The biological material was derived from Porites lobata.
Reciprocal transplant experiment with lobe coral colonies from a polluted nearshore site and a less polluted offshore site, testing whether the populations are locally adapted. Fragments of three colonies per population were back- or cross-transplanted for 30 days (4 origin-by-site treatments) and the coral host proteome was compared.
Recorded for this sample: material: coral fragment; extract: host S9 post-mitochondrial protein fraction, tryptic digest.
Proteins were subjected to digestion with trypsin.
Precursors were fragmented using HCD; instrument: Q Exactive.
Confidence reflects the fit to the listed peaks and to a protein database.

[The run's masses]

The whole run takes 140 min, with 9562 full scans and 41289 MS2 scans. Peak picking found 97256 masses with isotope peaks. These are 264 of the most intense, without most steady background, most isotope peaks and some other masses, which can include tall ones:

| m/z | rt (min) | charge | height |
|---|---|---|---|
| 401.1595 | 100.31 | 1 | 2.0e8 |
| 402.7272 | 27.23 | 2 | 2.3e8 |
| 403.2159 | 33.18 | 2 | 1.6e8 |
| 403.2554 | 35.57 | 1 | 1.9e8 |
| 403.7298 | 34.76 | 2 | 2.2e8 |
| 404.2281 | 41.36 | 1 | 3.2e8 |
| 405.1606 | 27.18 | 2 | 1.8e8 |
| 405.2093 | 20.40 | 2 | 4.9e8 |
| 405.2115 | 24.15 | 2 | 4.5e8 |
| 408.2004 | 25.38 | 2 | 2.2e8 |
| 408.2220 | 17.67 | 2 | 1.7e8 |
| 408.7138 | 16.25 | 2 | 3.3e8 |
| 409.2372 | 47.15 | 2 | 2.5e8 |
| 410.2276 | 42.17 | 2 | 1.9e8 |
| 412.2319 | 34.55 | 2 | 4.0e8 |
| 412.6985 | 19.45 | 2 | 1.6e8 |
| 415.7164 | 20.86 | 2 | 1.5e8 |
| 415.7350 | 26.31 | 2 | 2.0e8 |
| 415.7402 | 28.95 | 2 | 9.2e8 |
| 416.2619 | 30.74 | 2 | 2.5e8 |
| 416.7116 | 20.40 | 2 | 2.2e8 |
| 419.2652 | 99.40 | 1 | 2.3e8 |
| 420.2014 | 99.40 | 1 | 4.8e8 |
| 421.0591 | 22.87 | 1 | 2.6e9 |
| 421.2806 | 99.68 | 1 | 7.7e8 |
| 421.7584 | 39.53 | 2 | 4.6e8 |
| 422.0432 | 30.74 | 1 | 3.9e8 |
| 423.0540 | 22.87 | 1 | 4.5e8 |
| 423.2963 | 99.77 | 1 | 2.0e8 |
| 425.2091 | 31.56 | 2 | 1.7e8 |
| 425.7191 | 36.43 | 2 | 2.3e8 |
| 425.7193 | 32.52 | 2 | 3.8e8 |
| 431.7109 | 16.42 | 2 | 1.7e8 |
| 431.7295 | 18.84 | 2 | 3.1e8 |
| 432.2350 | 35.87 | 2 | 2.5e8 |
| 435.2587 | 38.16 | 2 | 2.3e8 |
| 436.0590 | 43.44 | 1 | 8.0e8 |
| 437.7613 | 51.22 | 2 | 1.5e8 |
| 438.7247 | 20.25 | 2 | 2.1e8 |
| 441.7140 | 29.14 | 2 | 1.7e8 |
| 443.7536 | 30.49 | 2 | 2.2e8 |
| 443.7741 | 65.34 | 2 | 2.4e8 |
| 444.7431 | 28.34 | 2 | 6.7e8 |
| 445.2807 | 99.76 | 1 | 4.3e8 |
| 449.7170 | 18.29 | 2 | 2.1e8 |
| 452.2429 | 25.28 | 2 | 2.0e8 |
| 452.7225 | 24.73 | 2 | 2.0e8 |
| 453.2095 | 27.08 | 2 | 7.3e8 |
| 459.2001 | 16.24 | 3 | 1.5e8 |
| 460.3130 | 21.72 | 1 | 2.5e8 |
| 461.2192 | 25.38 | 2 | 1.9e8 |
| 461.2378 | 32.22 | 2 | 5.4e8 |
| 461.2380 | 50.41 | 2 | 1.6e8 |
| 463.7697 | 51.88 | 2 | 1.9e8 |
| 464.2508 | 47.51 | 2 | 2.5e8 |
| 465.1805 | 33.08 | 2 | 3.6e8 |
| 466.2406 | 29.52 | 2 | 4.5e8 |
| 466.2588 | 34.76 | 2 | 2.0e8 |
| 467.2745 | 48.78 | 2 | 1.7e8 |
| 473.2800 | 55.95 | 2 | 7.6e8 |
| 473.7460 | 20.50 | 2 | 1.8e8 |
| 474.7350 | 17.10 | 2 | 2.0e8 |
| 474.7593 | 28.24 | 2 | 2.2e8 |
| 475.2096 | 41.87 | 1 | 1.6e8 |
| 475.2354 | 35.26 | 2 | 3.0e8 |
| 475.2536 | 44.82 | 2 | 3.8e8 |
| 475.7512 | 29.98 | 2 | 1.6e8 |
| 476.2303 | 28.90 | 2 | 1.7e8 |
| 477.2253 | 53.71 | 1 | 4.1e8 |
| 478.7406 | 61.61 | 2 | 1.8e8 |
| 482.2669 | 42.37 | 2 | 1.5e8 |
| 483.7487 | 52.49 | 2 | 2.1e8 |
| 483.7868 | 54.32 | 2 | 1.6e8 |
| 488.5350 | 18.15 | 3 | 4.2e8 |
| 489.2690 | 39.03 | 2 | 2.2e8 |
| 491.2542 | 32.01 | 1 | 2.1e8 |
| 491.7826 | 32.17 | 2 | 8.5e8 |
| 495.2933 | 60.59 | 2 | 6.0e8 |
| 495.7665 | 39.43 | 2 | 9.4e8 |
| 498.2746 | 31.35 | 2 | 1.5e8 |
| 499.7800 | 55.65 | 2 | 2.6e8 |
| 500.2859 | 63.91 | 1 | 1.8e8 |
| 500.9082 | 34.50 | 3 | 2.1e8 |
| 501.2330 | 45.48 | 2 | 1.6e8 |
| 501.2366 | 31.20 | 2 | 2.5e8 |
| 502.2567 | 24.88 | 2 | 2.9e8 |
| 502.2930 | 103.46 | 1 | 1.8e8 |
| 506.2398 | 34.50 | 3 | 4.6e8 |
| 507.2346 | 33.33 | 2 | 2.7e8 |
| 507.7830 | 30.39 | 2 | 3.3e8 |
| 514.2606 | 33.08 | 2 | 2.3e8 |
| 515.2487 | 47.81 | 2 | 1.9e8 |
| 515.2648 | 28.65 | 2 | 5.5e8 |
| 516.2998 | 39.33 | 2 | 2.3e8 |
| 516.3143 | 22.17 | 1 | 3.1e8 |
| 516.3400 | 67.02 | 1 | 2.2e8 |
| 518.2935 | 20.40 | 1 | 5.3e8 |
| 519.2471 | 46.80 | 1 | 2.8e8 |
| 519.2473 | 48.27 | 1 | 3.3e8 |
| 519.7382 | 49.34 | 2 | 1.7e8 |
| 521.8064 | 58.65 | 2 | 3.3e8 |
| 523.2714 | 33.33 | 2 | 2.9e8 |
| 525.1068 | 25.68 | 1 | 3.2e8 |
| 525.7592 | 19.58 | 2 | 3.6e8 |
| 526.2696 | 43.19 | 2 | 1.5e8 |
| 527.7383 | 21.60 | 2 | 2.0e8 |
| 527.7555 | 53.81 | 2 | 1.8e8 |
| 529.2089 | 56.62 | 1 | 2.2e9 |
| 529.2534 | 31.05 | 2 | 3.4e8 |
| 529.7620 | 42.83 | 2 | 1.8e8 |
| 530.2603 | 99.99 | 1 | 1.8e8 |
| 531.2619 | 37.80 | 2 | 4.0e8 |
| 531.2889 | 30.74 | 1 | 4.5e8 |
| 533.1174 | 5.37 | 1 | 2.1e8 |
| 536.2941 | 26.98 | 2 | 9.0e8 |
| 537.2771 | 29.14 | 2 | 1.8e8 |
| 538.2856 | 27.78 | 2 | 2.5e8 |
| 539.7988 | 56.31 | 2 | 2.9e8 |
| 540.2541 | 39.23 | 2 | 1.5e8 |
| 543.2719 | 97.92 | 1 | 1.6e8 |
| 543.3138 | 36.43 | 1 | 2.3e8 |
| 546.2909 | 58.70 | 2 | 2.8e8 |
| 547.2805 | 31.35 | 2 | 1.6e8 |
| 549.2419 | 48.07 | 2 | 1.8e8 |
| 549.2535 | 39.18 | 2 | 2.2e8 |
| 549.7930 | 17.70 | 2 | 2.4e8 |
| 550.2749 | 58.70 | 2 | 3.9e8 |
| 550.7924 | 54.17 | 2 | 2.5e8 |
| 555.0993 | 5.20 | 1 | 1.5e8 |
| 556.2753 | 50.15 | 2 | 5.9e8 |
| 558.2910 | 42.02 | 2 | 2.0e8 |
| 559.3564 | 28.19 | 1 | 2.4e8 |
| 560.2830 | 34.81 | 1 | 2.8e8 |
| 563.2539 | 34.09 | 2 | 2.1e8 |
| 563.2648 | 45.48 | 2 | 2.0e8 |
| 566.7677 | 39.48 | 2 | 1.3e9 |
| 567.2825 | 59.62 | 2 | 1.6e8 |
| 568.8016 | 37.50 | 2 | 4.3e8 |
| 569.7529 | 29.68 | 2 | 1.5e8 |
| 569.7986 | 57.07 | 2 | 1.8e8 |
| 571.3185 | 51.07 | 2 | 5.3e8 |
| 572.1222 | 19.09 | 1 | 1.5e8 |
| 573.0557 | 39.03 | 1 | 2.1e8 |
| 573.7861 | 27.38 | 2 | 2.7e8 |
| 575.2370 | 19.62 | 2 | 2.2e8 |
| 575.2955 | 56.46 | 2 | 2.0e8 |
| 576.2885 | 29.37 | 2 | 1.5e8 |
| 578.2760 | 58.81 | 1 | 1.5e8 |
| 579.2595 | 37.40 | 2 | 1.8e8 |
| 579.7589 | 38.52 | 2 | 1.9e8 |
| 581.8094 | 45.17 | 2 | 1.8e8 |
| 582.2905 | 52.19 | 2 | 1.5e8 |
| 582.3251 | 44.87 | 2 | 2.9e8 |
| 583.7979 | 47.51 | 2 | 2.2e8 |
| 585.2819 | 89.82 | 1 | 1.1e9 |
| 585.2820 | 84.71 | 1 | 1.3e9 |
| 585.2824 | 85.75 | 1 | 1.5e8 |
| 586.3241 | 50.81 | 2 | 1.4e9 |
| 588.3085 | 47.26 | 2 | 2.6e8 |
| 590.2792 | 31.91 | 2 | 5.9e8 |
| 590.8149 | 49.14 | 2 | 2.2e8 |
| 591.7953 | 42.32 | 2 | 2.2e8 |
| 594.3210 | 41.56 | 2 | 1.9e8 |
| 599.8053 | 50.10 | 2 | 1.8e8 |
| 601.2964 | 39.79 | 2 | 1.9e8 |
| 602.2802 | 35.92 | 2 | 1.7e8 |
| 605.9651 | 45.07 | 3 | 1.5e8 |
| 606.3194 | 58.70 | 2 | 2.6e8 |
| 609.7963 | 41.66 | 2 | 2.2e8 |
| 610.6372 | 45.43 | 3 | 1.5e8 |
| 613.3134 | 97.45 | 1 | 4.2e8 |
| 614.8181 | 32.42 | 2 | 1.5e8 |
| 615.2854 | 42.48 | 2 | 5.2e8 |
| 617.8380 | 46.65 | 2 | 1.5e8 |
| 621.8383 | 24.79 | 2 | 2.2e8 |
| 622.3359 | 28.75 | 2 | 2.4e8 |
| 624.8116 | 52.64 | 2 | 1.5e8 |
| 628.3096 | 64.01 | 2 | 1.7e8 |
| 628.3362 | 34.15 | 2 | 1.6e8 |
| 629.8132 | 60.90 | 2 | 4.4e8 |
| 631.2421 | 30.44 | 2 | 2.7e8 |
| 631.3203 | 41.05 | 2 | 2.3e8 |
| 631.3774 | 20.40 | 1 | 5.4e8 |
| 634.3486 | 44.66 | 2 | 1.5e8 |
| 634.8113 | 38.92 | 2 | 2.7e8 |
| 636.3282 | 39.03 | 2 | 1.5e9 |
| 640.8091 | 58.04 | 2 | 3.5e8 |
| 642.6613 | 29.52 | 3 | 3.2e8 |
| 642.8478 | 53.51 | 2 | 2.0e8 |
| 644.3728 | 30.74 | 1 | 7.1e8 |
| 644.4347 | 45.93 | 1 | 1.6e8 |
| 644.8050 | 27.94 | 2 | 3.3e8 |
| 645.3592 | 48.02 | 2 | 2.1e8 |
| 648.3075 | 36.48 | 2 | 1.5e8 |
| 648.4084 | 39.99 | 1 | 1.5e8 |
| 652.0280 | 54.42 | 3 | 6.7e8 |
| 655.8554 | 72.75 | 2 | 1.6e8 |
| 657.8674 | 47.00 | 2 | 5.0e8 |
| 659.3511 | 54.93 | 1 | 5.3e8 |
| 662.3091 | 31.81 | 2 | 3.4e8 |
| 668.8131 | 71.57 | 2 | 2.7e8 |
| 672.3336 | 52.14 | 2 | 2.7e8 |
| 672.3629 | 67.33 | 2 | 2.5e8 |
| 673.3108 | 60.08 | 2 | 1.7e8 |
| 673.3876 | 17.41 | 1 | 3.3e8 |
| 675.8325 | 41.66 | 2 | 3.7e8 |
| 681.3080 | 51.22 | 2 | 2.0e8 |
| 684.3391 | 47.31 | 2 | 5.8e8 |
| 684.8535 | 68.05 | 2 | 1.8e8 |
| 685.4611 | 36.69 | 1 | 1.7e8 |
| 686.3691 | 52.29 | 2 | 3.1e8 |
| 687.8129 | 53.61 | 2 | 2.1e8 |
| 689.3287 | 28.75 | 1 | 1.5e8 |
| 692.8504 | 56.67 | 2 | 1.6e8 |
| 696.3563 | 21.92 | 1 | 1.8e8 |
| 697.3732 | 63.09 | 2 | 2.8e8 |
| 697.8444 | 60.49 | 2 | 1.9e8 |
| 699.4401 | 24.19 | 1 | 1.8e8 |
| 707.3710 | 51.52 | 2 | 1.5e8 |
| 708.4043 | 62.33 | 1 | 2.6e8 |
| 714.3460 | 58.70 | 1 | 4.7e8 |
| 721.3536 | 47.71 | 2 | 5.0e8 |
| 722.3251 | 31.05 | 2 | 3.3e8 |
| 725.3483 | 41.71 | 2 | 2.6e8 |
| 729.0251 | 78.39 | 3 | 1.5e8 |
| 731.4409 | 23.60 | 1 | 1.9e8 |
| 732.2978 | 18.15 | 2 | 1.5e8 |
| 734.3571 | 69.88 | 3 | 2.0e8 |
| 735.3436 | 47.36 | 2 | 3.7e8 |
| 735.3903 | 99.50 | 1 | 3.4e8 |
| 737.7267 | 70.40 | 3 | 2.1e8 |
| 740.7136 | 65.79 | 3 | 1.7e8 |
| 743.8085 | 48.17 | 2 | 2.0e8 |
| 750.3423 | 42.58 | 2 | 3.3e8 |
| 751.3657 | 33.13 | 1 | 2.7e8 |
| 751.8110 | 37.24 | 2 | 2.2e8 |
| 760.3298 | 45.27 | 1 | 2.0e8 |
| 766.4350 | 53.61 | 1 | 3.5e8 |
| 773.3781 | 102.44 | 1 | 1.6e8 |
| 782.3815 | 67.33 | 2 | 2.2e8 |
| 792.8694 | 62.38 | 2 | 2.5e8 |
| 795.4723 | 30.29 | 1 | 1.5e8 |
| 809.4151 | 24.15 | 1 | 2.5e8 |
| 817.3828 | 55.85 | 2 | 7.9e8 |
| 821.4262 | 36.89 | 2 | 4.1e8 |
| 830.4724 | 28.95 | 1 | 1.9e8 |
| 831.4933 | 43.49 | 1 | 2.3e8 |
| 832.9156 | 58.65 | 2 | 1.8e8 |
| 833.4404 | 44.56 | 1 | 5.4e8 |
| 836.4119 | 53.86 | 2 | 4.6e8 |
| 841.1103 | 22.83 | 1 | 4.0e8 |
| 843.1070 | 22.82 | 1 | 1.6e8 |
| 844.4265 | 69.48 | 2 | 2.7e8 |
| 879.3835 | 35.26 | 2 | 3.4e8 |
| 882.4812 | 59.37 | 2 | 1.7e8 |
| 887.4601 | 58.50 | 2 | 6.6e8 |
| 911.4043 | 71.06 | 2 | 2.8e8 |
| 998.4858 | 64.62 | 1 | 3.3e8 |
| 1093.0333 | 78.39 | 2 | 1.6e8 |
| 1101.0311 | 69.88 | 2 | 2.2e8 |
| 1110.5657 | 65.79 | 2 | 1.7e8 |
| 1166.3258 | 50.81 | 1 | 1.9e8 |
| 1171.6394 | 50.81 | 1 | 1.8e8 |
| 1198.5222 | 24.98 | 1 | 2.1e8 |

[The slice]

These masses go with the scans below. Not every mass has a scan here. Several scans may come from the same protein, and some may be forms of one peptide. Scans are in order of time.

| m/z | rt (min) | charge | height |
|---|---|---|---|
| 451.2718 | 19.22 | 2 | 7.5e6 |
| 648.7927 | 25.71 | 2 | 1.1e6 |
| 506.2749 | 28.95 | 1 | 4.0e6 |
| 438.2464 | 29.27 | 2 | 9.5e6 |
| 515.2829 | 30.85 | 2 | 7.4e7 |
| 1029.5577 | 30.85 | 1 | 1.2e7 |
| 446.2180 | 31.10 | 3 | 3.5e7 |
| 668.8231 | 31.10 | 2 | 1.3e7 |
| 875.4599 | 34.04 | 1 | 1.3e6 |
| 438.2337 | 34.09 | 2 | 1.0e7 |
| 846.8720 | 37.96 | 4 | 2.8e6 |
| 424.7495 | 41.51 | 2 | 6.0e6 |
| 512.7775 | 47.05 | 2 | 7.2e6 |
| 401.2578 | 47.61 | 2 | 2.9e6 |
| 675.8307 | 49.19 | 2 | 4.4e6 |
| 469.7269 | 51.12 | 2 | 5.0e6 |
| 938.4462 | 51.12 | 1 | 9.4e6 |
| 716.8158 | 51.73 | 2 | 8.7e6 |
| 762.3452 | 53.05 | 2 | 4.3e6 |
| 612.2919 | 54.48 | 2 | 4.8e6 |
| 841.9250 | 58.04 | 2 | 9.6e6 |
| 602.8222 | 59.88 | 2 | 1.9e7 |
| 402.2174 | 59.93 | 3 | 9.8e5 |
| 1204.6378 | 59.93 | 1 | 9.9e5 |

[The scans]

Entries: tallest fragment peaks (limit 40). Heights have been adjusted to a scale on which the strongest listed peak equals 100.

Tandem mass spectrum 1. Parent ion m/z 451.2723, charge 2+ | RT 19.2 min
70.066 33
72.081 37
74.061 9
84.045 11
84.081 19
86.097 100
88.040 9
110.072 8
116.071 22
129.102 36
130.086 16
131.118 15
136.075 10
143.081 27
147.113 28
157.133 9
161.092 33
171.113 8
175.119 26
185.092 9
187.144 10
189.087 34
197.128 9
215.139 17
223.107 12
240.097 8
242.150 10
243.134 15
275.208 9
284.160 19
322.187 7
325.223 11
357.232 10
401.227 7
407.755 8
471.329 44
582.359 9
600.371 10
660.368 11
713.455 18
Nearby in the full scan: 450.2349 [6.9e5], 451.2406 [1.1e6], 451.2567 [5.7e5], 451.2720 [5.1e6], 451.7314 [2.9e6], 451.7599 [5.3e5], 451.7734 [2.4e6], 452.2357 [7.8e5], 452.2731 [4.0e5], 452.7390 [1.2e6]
Fragment annotation: 147.11 [y1 +K] | 275.21 [y2 +K] | 471.33 [y4 +PV] | 600.37 [y5 +E] | 713.46 [y6 +L] | 357.23 [y6^2] | 407.76 [y7^2 +T] | 189.09 [b2 +ST] | 129.10 [y1-H2O] | 130.09 [y1-NH3] | 582.36 [y5-H2O] | 284.16 [b3-H2O] | 161.09 [a2] | 187.14 [internal TL-CO] | 197.13 [internal PV] | 215.14 [internal TL] | 243.13 [internal LE] | 325.22 [internal PVK] | 70.07 [P immonium] | 72.08 [V immonium] | 74.06 [T immonium] | 84.05 [E-H2O immonium] | 84.08 [K-NH3 immonium] | 86.10 [L/I immonium]
First choice: STLEPVKK
ID confidence: 99%

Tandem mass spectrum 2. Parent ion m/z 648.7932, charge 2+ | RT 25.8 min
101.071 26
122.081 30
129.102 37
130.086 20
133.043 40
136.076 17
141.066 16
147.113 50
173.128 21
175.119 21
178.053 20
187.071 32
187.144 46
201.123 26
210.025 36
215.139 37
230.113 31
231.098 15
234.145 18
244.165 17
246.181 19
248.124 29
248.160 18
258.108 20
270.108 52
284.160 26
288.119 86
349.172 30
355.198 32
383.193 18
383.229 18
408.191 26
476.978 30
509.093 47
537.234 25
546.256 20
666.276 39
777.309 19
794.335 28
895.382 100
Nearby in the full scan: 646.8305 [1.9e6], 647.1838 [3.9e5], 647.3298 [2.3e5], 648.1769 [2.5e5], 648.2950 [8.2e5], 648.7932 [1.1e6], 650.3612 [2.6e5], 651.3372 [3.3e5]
Fragment annotation: 147.11 [y1 +K] | 248.16 [y2 +T] | 408.19 [y3 +C[Carbamidomethyl]] | 537.23 [y4 +E] | 666.28 [y5 +E] | 794.34 [y6 +Q] | 895.38 [y7 +T] | 187.07 [b2 +AD] | 288.12 [b3 +T] | 129.10 [y1-H2O] | 130.09 [y1-NH3] | 777.31 [y6-NH3] | 546.26 [y9-H2O^2] | 270.11 [b3-H2O] | 383.19 [b4-H2O] | 187.14 [internal TL-CO] | 215.14 [internal TL] | 230.11 [internal TQ] | 258.11 [internal QE] | 101.07 [Q immonium] | 133.04 [C(cam) immonium]
First choice: ADTLTQEEC[Carbamidomethyl]TK via the M+1 peak
ID confidence: 99%

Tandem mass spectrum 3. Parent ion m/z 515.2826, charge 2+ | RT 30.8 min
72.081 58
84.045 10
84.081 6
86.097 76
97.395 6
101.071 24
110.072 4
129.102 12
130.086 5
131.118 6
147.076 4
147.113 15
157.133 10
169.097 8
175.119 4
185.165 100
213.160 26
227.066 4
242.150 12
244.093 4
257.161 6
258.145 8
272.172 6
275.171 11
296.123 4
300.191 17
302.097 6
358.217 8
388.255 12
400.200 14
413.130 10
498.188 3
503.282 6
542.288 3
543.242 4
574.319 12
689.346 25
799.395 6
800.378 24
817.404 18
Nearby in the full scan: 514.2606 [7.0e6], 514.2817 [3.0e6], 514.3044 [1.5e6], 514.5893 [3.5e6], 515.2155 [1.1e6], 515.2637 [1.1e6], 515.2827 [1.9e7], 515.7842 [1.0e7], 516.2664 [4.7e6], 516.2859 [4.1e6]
Fragment annotation: 147.11 [y1 +K] | 275.17 [y2 +Q] | 388.26 [y3 +L] | 503.28 [y4 +D] | 574.32 [y5 +A] | 689.35 [y6 +D] | 817.40 [y7 +Q] | 213.16 [b2 +VL] | 129.10 [y1-H2O] | 130.09 [y1-NH3] | 257.16 [y2-H2O] | 258.15 [y2-NH3] | 799.40 [y7-H2O] | 800.38 [y7-NH3] | 400.20 [y7-H2O^2] | 185.17 [a2] | 242.15 [internal LQ] | 244.09 [internal QD] | 302.10 [internal DAD] | 72.08 [V immonium] | 84.05 [Q-NH3 immonium] | 84.08 [K-NH3 immonium] | 86.10 [L/I immonium] | 101.07 [Q immonium]
First choice: VLQDADLQK
ID confidence: 99%

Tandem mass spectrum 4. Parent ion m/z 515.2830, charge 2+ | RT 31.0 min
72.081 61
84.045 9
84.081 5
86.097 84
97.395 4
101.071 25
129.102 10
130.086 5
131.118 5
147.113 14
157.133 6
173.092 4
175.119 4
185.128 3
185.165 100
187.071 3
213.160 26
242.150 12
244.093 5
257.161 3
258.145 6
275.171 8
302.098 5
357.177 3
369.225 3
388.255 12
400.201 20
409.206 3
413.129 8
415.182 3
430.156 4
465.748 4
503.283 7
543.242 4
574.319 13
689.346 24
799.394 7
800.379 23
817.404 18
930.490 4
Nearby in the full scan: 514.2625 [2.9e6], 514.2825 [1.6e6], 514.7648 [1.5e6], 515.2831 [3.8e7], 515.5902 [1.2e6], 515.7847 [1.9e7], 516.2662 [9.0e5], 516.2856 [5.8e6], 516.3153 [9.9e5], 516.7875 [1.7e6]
Same precursor as scan 3 and at about the same time. Shared peaks include scan 3's b2, y1, y2, y3, y4, y5, y6 and y7.
Fragment annotation: 147.11 [y1 +K] | 275.17 [y2 +Q] | 388.26 [y3 +L] | 503.28 [y4 +D] | 574.32 [y5 +A] | 689.35 [y6 +D] | 817.40 [y7 +Q] | 409.21 [y7^2] | 930.49 [y8 +L] | 465.75 [y8^2] | 213.16 [b2 +VL] | 129.10 [y1-H2O] | 130.09 [y1-NH3] | 257.16 [y2-H2O] | 258.15 [y2-NH3] | 799.39 [y7-H2O] | 800.38 [y7-NH3] | 400.20 [y7-H2O^2] | 185.17 [a2] | 187.07 [internal DA] | 242.15 [internal LQ] | 244.09 [internal QD] | 302.10 [internal DAD] | 357.18 [internal LQD] | 415.18 [internal DADL] | 430.16 [internal QDAD] | 72.08 [V immonium] | 84.05 [Q-NH3 immonium] | 84.08 [K-NH3 immonium] | 86.10 [L/I immonium] | 101.07 [Q immonium]
First choice: VLQDADLQK
ID confidence: 99%

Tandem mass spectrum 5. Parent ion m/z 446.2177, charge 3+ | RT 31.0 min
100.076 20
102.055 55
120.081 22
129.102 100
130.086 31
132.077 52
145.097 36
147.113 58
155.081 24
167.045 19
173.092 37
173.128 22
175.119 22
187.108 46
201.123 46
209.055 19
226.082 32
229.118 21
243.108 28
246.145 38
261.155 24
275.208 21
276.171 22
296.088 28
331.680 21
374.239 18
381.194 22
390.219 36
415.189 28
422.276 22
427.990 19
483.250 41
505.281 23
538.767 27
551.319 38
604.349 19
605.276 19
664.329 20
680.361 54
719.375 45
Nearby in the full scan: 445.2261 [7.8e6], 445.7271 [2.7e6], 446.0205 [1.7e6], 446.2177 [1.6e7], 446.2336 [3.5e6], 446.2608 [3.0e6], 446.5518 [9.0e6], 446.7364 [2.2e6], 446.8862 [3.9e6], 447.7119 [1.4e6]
Fragment annotation: 147.11 [y1 +K] | 275.21 [y2 +K] | 422.28 [y3 +F] | 551.32 [y4 +E] | 680.36 [y5 +E] | 390.22 [y6^2 +V] | 483.25 [y8^2 +AD] | 243.11 [b2 +NQ] | 129.10 [y1-H2O] | 130.09 [y1-NH3] | 331.68 [y5-H2O^2] | 538.77 [y9-H2O^2] | 226.08 [b2-NH3] | 102.06 [E immonium] | 120.08 [F immonium]
First choice: NQEADVEEFKK
ID confidence: 99%

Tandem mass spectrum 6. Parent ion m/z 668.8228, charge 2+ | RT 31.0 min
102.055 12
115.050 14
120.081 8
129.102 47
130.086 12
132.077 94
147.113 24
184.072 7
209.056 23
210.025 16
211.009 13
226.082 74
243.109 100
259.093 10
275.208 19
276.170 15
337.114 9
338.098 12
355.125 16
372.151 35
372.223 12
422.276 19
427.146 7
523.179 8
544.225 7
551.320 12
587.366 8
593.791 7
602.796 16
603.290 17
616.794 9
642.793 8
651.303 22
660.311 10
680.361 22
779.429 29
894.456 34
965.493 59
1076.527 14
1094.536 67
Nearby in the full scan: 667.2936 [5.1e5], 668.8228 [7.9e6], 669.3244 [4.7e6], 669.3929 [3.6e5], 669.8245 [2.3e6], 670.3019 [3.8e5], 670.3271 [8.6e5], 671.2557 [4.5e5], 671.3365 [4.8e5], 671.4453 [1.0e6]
Same neutral mass as scan 5, in a different charge state and at about the same time. Recurring here: scan 5's b2, y1, y2, y3, y4 and y5.
Fragment annotation: 147.11 [y1 +K] | 275.21 [y2 +K] | 422.28 [y3 +F] | 551.32 [y4 +E] | 680.36 [y5 +E] | 779.43 [y6 +V] | 894.46 [y7 +D] | 965.49 [y8 +A] | 1094.54 [y9 +E] | 243.11 [b2 +NQ] | 372.15 [b3 +E] | 129.10 [y1-H2O] | 130.09 [y1-NH3] | 1076.53 [y9-H2O] | 602.80 [y10-H2O^2] | 603.29 [y10-NH3^2] | 226.08 [b2-NH3] | 355.13 [b3-NH3] | 660.31 [prec-NH3^2] | 259.09 [internal EE] | 276.17 [internal FK] | 102.06 [E immonium] | 120.08 [F immonium]
First choice: NQEADVEEFKK
ID confidence: 99%

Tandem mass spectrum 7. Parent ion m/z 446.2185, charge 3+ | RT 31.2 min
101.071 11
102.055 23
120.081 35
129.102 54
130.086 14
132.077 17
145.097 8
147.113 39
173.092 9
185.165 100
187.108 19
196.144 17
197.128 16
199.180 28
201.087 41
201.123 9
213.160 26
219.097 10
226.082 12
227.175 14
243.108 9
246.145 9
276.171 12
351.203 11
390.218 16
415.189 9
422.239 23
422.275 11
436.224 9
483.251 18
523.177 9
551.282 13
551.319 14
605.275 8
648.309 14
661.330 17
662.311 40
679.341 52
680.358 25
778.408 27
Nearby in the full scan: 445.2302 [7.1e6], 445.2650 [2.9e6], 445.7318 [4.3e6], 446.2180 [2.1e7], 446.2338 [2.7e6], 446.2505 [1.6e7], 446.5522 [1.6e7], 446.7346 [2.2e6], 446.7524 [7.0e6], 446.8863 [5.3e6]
Same precursor as scan 5 and at about the same time. The peaks in common include scan 5's b2, y1, y3, y4, y5, y6^2 and y8^2.
Fragment annotation: 147.11 [y1 +K] | 422.28 [y3 +FK] | 551.32 [y4 +E] | 680.36 [y5 +E] | 390.22 [y6^2 +V] | 483.25 [y8^2 +AD] | 243.11 [b2 +NQ] | 129.10 [y1-H2O] | 130.09 [y1-NH3] | 226.08 [b2-NH3] | 101.07 [Q immonium] | 102.06 [E immonium] | 120.08 [F immonium]
First choice: NQEADVEEFKK
ID confidence: 99%
Looks chimeric with: IVQEAGFK (2+), giving 213.16 [b2] | 351.20 [y3] | 422.24 [y4] | 551.28 [y5] | 679.34 [y6] | 778.41 [y7]

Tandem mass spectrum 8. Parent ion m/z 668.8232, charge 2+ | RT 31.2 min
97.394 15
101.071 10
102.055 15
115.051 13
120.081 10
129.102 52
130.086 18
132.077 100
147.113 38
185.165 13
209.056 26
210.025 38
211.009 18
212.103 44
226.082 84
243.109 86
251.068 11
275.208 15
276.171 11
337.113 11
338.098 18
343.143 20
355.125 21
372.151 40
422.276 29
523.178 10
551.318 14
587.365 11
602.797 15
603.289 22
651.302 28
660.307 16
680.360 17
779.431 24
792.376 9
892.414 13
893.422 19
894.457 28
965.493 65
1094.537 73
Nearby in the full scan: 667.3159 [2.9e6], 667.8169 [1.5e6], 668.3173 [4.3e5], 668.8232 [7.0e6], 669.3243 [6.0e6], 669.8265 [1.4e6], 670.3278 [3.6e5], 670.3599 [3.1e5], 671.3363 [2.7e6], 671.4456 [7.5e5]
The same neutral mass as scan 5, in a different charge state and at about the same time. The peaks in common include scan 5's b2, y1, y2, y3, y4 and y5.
Fragment annotation: 147.11 [y1 +K] | 275.21 [y2 +K] | 422.28 [y3 +F] | 551.32 [y4 +E] | 680.36 [y5 +E] | 779.43 [y6 +V] | 894.46 [y7 +D] | 965.49 [y8 +A] | 1094.54 [y9 +E] | 243.11 [b2 +NQ] | 372.15 [b3 +E] | 129.10 [y1-H2O] | 130.09 [y1-NH3] | 602.80 [y10-H2O^2] | 603.29 [y10-NH3^2] | 226.08 [b2-NH3] | 355.13 [b3-NH3] | 660.31 [prec-NH3^2] | 276.17 [internal FK] | 101.07 [Q immonium] | 102.06 [E immonium] | 120.08 [F immonium]
First choice: NQEADVEEFKK
ID confidence: 99%

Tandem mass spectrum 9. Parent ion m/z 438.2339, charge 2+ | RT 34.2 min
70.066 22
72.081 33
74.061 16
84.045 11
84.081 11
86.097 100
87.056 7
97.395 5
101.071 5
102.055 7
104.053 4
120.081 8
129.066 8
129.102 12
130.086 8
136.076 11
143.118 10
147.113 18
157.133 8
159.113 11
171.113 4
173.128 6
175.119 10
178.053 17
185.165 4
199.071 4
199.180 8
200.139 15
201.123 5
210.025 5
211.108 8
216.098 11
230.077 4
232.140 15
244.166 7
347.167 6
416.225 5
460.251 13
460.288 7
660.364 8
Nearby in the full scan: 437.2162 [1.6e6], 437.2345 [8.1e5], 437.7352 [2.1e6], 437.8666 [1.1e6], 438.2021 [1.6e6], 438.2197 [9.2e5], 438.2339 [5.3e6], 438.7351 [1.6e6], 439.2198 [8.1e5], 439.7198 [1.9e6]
Fragment annotation: 175.12 [y1 +R] | 232.14 [y2 +G] | 347.17 [y3 +D] | 460.25 [y4 +L] | 660.36 [y6 +SL] | 216.10 [b2 +TN] | 199.07 [b2-NH3] | 74.06 [a1] | 86.10 [L/I immonium] | 87.06 [N immonium]
First choice: TNSLLDGR
ID confidence: 99%

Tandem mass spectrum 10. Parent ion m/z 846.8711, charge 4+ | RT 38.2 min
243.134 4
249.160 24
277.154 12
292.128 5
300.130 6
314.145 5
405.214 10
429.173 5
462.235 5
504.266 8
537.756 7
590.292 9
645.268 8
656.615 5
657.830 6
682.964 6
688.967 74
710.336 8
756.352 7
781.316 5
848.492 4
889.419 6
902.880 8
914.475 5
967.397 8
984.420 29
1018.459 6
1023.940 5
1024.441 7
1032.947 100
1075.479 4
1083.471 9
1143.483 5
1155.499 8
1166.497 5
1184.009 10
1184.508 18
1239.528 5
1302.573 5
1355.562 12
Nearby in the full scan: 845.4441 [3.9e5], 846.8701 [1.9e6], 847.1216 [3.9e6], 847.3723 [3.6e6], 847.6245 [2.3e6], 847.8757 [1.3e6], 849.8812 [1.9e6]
Fragment annotation: 504.27 [y4] | 756.35 [y6 +HD] | 1143.48 [y9 +EEE] | 1355.56 [y11 +PD] | 984.42 [y16^2] | 656.62 [y16^3] | 1032.95 [y17^2 +P] | 688.97 [y17^3] | 1083.47 [y18^2 +T] | 1155.50 [y20^2 +GS] | 1184.01 [y21^2 +G] | 277.15 [b2 +LY] | 405.21 [b3 +Q] | 462.24 [b4 +G] | 590.29 [b5 +Q] | 889.42 [b9] | 1018.46 [b10 +E] | 1075.48 [b11 +G] | 243.13 [y2-H2O] | 1023.94 [y17-H2O^2] | 1024.44 [y17-NH3^2] | 1239.53 [y22-H2O^2] | 1302.57 [b14-H2O] | 249.16 [a2] | 292.13 [internal YQ] | 300.13 [internal GQGG] | 314.15 [internal QGQ] | 710.34 [internal PPEEEK] | 1184.51 [y21^2 iso1]
First choice: LYQGQGGGQEGGSTPPEEEKPDEEEHDKDEL
ID confidence: 90%

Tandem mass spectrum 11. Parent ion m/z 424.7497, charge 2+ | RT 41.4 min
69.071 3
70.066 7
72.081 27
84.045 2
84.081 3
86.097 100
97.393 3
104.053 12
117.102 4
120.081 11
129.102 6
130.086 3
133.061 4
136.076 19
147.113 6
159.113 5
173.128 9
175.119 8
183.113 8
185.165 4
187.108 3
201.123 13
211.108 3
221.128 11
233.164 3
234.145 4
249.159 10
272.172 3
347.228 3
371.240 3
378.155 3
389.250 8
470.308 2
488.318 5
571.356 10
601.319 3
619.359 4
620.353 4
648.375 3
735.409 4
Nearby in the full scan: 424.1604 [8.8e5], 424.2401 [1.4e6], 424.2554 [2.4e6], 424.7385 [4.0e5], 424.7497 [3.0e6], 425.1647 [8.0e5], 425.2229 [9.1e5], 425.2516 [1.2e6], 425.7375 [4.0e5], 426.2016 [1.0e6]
Fragment annotation: 147.11 [y1 +K] | 234.15 [y2 +S] | 347.23 [y3 +L] | 648.38 [y6 +AMV] | 735.41 [y7 +S] | 201.12 [b2 +IS] | 129.10 [y1-H2O] | 130.09 [y1-NH3] | 183.11 [b2-H2O] | 173.13 [a2] | 72.08 [V immonium] | 84.08 [K-NH3 immonium] | 86.10 [L/I immonium] | 104.05 [M immonium]
First choice: ISAMVLSK
ID confidence: 98%

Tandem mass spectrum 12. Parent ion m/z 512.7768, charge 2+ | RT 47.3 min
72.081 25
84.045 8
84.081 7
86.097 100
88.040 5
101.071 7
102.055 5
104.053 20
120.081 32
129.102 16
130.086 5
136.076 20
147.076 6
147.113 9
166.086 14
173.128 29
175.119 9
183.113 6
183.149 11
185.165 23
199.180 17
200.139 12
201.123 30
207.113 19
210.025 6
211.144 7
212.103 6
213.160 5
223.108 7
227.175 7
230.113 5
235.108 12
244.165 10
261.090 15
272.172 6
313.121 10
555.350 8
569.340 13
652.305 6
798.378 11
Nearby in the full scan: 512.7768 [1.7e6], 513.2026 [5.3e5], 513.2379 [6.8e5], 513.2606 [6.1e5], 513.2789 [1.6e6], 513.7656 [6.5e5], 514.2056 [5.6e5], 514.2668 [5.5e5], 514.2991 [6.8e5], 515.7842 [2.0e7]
Fragment annotation: 175.12 [y1 +R] | 272.17 [y2 +P] | 798.38 [y6] | 227.18 [b2 +LL] | 199.18 [a2] | 84.05 [E-H2O immonium] | 86.10 [L/I immonium] | 102.06 [E immonium] | 136.08 [Y immonium]
First choice: LLYYEAPR
ID confidence: 90%

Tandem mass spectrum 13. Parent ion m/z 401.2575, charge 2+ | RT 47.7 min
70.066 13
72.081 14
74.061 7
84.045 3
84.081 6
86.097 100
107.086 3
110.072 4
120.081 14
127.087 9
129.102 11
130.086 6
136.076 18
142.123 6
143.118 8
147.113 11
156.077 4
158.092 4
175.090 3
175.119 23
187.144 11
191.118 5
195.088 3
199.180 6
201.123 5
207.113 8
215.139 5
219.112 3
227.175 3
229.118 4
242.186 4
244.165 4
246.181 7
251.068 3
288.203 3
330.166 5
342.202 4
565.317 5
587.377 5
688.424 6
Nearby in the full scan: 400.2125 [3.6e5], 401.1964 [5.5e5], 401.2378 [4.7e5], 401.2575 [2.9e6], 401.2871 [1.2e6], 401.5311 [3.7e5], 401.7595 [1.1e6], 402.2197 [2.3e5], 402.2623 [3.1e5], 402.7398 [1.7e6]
Fragment annotation: 147.11 [y1 +K] | 587.38 [y5] | 688.42 [y6 +T] | 215.14 [b2 +LT] | 330.17 [b3 +D] | 129.10 [y1-H2O] | 130.09 [y1-NH3] | 242.19 [y2-H2O] | 187.14 [a2] | 201.12 [internal DL-CO] | 229.12 [internal DL] | 72.08 [V immonium] | 74.06 [T immonium] | 84.08 [K-NH3 immonium] | 86.10 [L/I immonium]
First choice: LTDLVIK
ID confidence: 25%
Alternative assignments: LTLDLVK (confidence 20%)
The evidence is split between these peptides.

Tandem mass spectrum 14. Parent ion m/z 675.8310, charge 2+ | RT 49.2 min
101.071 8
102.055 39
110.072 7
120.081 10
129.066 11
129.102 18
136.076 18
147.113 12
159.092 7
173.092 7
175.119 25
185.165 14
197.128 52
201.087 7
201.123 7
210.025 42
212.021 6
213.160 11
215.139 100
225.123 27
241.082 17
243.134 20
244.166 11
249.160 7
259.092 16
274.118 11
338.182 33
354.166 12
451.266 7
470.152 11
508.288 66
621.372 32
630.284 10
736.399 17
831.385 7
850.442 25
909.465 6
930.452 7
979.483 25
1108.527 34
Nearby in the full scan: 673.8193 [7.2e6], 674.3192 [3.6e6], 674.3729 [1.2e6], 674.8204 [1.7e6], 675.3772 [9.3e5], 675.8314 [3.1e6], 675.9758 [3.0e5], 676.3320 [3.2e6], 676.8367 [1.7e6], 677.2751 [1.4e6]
Fragment annotation: 175.12 [y1 +R] | 338.18 [y2 +Y] | 451.27 [y3 +I] | 508.29 [y4 +G] | 621.37 [y5 +I] | 736.40 [y6 +D] | 850.44 [y7 +N] | 979.48 [y8 +E] | 1108.53 [y9 +E] | 243.13 [b2 +EI] | 225.12 [b2-H2O] | 354.17 [b3-H2O] | 102.06 [a1] | 215.14 [a2] | 241.08 [internal EE-H2O] | 259.09 [internal EE] | 136.08 [Y immonium]
First choice: EIEENDIGIYR
ID confidence: 99%

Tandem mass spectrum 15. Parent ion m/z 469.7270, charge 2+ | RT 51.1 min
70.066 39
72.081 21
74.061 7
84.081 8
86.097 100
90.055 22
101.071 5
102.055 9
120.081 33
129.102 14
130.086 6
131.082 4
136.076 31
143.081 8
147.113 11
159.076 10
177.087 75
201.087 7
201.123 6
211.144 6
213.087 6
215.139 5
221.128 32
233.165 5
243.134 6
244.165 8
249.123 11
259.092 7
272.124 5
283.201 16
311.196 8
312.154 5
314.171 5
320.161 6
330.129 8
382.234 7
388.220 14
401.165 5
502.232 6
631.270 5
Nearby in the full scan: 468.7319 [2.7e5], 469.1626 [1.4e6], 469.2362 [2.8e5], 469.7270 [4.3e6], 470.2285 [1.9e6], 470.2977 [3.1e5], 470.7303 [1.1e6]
Fragment annotation: 90.06 [y1 +A] | 177.09 [y2 +S] | 249.12 [b2 +TF] | 320.16 [b3 +A] | 159.08 [y2-H2O] | 502.23 [b5-H2O] | 631.27 [b6-H2O] | 74.06 [a1] | 221.13 [a2] | 143.08 [internal AA] | 201.09 [internal AE] | 201.12 [internal IS] | 215.14 [internal EI-CO] | 243.13 [internal EI] | 259.09 [internal EE] | 272.12 [internal AAE] | 330.13 [internal AEE] | 401.17 [internal AAEE] | 86.10 [L/I immonium] | 102.06 [E immonium] | 120.08 [F immonium]
First choice: TFAAEEISA
ID confidence: 95%

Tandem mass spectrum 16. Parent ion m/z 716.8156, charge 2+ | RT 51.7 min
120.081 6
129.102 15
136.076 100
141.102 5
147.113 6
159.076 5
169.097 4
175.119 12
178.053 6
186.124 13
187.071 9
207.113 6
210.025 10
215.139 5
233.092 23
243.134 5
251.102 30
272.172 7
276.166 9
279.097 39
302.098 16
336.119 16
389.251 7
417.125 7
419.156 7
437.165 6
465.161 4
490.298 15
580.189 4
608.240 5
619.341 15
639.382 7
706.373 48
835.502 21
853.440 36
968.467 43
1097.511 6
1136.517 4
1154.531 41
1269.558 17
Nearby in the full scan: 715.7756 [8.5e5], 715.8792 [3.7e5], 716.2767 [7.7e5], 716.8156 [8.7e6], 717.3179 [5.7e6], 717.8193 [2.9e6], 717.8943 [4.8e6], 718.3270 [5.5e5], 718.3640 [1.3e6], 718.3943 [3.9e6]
Fragment annotation: 175.12 [y1 +R] | 276.17 [y2 +T] | 389.25 [y3 +L] | 490.30 [y4 +T] | 619.34 [y5 +E] | 706.37 [y6 +S] | 853.44 [y7 +F] | 968.47 [y8 +D] | 1097.51 [y9 +E] | 1154.53 [y10 +G] | 1269.56 [y11 +D] | 279.10 [b2 +YD] | 336.12 [b3 +G] | 465.16 [b4 +E] | 580.19 [b5 +D] | 1136.52 [y10-H2O] | 251.10 [a2] | 437.17 [a4] | 159.08 [internal GE-CO] | 187.07 [internal GE] | 215.14 [internal TL] | 302.10 [internal DGE] | 417.13 [internal DGED] | 120.08 [F immonium] | 136.08 [Y immonium]
First choice: YDGEDFSETLTR
ID confidence: 99%

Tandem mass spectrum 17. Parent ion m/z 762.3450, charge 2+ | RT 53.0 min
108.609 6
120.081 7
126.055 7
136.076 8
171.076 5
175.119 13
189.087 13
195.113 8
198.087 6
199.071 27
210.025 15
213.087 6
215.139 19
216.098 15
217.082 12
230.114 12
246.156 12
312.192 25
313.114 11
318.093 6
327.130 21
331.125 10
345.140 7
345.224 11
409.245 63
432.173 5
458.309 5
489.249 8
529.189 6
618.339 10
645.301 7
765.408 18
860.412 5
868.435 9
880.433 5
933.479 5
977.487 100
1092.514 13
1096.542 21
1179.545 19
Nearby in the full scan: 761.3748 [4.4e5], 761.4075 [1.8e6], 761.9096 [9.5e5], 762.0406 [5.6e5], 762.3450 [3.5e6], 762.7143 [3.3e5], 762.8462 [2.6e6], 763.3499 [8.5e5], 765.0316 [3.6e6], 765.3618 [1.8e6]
Fragment annotation: 175.12 [y1 +R] | 246.16 [y2 +A] | 345.22 [y3 +V] | 458.31 [y4 +I] | 618.34 [y5 +C[Carbamidomethyl]] | 765.41 [y6 +F] | 880.43 [y7 +D] | 977.49 [y8 +P] | 489.25 [y8^2] | 1092.51 [y9 +D] | 1179.55 [y10 +S] | 217.08 [b2 +DT] | 345.14 [b3 +Q] | 432.17 [b4 +S] | 645.30 [y11-H2O^2] | 199.07 [b2-H2O] | 327.13 [b3-H2O] | 529.19 [b5-H2O] | 189.09 [a2] | 198.09 [internal QS-H2O] | 213.09 [internal DP] | 216.10 [internal QS] | 230.11 [internal TQ] | 313.11 [internal QSD-H2O] | 331.13 [internal QSD] | 120.08 [F immonium]
First choice: DTQSDPDFC[Carbamidomethyl]IVAR
ID confidence: 99%

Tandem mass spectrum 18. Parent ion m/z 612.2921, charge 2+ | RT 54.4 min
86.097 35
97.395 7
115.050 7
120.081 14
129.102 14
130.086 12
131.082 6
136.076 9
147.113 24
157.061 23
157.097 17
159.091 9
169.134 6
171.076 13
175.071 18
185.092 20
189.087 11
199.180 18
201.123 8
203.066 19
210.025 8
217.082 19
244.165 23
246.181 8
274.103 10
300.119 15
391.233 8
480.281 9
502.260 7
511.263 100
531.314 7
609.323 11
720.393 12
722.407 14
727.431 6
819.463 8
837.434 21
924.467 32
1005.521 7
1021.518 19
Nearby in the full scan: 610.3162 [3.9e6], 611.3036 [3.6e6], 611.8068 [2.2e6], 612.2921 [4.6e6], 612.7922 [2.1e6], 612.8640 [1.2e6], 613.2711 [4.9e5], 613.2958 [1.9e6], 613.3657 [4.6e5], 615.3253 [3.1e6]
Fragment annotation: 147.11 [y1 +K] | 246.18 [y2 +V] | 480.28 [y4 +SF] | 609.32 [y5 +E] | 722.41 [y6 +I] | 837.43 [y7 +D] | 924.47 [y8 +S] | 1021.52 [y9 +P] | 511.26 [y9^2] | 203.07 [b2 +SD] | 300.12 [b3 +P] | 129.10 [y1-H2O] | 130.09 [y1-NH3] | 502.26 [y9-H2O^2] | 175.07 [a2] | 157.10 [internal PS-CO] | 185.09 [internal PS] | 189.09 [internal ES-CO] | 217.08 [internal ES] | 86.10 [L/I immonium] | 120.08 [F immonium]
First choice: SDPSDIESFVK
ID confidence: 99%

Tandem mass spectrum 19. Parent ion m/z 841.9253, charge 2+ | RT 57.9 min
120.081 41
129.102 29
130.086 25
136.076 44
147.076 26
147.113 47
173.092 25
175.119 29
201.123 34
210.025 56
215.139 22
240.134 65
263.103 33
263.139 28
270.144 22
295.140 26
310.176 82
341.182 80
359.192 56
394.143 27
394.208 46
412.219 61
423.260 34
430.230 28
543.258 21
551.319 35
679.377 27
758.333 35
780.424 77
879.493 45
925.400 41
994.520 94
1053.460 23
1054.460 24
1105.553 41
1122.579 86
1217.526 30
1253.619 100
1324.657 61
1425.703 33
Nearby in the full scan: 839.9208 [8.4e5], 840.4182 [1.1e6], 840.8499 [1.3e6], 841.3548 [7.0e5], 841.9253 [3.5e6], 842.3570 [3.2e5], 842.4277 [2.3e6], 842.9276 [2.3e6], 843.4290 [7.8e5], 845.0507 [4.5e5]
Fragment annotation: 147.11 [y1 +K] | 310.18 [y2 +Y] | 423.26 [y3 +I] | 551.32 [y4 +Q] | 679.38 [y5 +Q] | 780.42 [y6 +T] | 879.49 [y7 +V] | 994.52 [y8 +D] | 1122.58 [y9 +Q] | 1253.62 [y10 +M] | 1324.66 [y11 +A] | 1425.70 [y12 +T] | 359.19 [b4] | 430.23 [b5 +A] | 129.10 [y1-H2O] | 130.09 [y1-NH3] | 1105.55 [y9-NH3] | 240.13 [b3-H2O] | 341.18 [b4-H2O] | 412.22 [b5-H2O] | 543.26 [b6-H2O] | 173.09 [internal TA] | 201.12 [internal VT] | 136.08 [Y immonium]
First choice: ASVTAMQDVTQQIYK
ID confidence: 99%

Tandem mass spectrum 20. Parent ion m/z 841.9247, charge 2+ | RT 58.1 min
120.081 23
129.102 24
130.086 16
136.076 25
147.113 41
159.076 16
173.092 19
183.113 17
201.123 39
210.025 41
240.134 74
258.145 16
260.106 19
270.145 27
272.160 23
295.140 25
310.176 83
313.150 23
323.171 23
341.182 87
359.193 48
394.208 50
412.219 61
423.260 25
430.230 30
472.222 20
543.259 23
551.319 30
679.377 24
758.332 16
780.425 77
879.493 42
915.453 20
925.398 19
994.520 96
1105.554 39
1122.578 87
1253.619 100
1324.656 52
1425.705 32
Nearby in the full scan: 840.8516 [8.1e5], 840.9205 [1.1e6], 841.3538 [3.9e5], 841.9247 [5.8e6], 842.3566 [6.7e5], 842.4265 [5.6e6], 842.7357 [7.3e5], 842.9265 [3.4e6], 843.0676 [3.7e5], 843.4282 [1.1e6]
The same precursor as scan 19 and at about the same time. Shared peaks include that scan's y5, y6, y7, y8, y9, y10, y11 and y12.
Fragment annotation: 147.11 [y1 +K] | 310.18 [y2 +Y] | 423.26 [y3 +I] | 551.32 [y4 +Q] | 679.38 [y5 +Q] | 780.43 [y6 +T] | 879.49 [y7 +V] | 994.52 [y8 +D] | 1122.58 [y9 +Q] | 1253.62 [y10 +M] | 1324.66 [y11 +A] | 1425.71 [y12 +T] | 159.08 [b2 +AS] | 258.15 [b3 +V] | 359.19 [b4 +T] | 430.23 [b5 +A] | 129.10 [y1-H2O] | 130.09 [y1-NH3] | 1105.55 [y9-NH3] | 240.13 [b3-H2O] | 341.18 [b4-H2O] | 412.22 [b5-H2O] | 543.26 [b6-H2O] | 173.09 [internal TA] | 183.11 [internal VT-H2O] | 201.12 [internal VT] | 260.11 [internal MQ] | 272.16 [internal VTA] | 136.08 [Y immonium]
First choice: ASVTAMQDVTQQIYK
ID confidence: 99%

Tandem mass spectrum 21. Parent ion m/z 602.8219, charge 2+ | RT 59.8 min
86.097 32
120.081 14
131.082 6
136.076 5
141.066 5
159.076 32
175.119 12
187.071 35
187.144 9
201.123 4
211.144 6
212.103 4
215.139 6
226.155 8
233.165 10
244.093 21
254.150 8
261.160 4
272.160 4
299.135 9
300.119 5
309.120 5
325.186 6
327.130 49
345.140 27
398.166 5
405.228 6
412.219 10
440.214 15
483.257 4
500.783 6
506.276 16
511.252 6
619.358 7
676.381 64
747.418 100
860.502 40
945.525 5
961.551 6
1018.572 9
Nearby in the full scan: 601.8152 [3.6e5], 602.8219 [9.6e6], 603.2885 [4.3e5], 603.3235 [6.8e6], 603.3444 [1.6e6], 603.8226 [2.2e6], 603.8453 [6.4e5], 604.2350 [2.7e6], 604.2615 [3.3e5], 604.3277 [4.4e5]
Fragment annotation: 175.12 [y1 +R] | 405.23 [y3 +VM] | 506.28 [y4 +T] | 619.36 [y5 +L] | 676.38 [y6 +G] | 747.42 [y7 +A] | 860.50 [y8 +I] | 961.55 [y9 +T] | 1018.57 [y10 +G] | 187.07 [b2 +DA] | 244.09 [b3 +G] | 345.14 [b4 +T] | 500.78 [y10-H2O^2] | 327.13 [b4-H2O] | 440.21 [b5-H2O] | 511.25 [b6-H2O] | 159.08 [a2] | 187.14 [internal TI-CO] | 201.12 [internal TV] | 215.14 [internal TI] | 254.15 [internal GTI-H2O] | 272.16 [internal GTI] | 86.10 [L/I immonium]
First choice: DAGTIAGLTVMR
ID confidence: 99%

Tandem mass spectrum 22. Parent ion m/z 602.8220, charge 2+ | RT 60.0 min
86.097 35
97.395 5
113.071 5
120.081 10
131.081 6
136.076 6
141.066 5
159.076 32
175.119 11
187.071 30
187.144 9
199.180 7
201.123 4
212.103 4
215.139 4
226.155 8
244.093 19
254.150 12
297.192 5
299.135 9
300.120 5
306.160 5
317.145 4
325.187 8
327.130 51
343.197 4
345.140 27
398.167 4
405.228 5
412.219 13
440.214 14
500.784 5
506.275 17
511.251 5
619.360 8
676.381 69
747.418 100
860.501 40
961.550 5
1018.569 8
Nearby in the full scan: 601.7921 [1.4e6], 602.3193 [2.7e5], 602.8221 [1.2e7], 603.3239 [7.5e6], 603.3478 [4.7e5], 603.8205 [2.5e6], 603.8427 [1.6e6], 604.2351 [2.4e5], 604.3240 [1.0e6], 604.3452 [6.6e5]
The same precursor as scan 21 and at about the same time. Shared peaks include scan 21's y3, y4, y5, y6, y7, y8, y9 and y10.
Fragment annotation: 175.12 [y1 +R] | 306.16 [y2 +M] | 405.23 [y3 +V] | 506.28 [y4 +T] | 619.36 [y5 +L] | 676.38 [y6 +G] | 747.42 [y7 +A] | 860.50 [y8 +I] | 961.55 [y9 +T] | 1018.57 [y10 +G] | 187.07 [b2 +DA] | 244.09 [b3 +G] | 345.14 [b4 +T] | 500.78 [y10-H2O^2] | 327.13 [b4-H2O] | 440.21 [b5-H2O] | 511.25 [b6-H2O] | 159.08 [a2] | 317.15 [a4] | 187.14 [internal TI-CO] | 201.12 [internal TV] | 215.14 [internal TI] | 343.20 [internal AGTI] | 86.10 [L/I immonium]
First choice: DAGTIAGLTVMR
ID confidence: 99%

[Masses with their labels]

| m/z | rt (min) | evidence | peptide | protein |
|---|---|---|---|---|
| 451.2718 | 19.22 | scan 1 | STLEPVKK | Uncharacterized protein (A0ABN8N7H9) |
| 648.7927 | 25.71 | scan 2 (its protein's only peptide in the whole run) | ADTLTQEEC[Carbamidomethyl]TK via the M+1 peak | Septin (A0ABN8RVE2) (rests on one peptide) |
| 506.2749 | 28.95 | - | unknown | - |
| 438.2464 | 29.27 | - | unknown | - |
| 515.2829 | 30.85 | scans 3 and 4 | VLQDADLQK | Uncharacterized protein (A0ABN8N7H9) |
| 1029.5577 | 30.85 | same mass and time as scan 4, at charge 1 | VLQDADLQK | Uncharacterized protein (A0ABN8N7H9) |
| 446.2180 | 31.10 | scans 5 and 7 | NQEADVEEFKK | Uncharacterized protein (A0ABN8N7H9) |
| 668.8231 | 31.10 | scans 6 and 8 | NQEADVEEFKK | Uncharacterized protein (A0ABN8N7H9) |
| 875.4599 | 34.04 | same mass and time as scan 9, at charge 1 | TNSLLDGR | phosphoenolpyruvate mutase (A0ABN8NC78) |
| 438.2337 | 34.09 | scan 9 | TNSLLDGR | phosphoenolpyruvate mutase (A0ABN8NC78) |
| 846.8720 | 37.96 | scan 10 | LYQGQGGGQEGGSTPPEEEKPDEEEHDKDEL | Uncharacterized protein (A0ABN8N7H9) |
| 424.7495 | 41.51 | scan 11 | ISAMVLSK | Uncharacterized protein (A0ABN8N7H9) |
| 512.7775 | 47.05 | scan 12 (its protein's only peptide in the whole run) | LLYYEAPR | Glycosyltransferase STELLO1 (A0ABN8QL62) (rests on one peptide) |
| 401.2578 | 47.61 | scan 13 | LTDLVIK (only a guess) | - |
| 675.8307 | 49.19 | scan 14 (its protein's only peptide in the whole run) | EIEENDIGIYR | Septin (A0ABN8RVE2) (rests on one peptide) |
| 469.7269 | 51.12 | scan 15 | TFAAEEISA | Uncharacterized protein (A0ABN8N7H9) |
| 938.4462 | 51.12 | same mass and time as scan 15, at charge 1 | TFAAEEISA | Uncharacterized protein (A0ABN8N7H9) |
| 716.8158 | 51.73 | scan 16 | YDGEDFSETLTR | Uncharacterized protein (A0ABN8N7H9) |
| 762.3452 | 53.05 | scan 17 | DTQSDPDFC[Carbamidomethyl]IVAR | phosphoenolpyruvate mutase (A0ABN8NC78) |
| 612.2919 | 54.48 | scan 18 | SDPSDIESFVK | phosphoenolpyruvate mutase (A0ABN8NC78) |
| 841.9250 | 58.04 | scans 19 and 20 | ASVTAMQDVTQQIYK | phosphoenolpyruvate mutase (A0ABN8NC78) |
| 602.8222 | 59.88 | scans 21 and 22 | DAGTIAGLTVMR | Uncharacterized protein (A0ABN8N7H9) |
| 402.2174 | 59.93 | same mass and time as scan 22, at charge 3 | DAGTIAGLTVMR | Uncharacterized protein (A0ABN8N7H9) |
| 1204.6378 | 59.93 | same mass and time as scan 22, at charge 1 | DAGTIAGLTVMR | Uncharacterized protein (A0ABN8N7H9) |

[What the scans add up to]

- Scans 1, 3, 4, 5, 6, 7, 8, 10, 11, 15, 16, 21 and 22: 8 peptides of Uncharacterized protein (PLOB_00048033, A0ABN8N7H9). These scans cover residues 145-158, 192-203, 319-330, 343-359, 614-624 and 640-670 of its 670 residues.
- Scans 2 and 14: 2 peptides of Septin (PLOB_00028561, A0ABN8RVE2). These scans cover residues 188-198 and 206-216 of its 455 residues.
- Scans 9, 17, 18, 19 and 20: 4 peptides of phosphoenolpyruvate mutase (PLOB_00011298, A0ABN8NC78). These scans cover residues 150-157, 176-188, 223-233 and 273-287 of its 324 residues.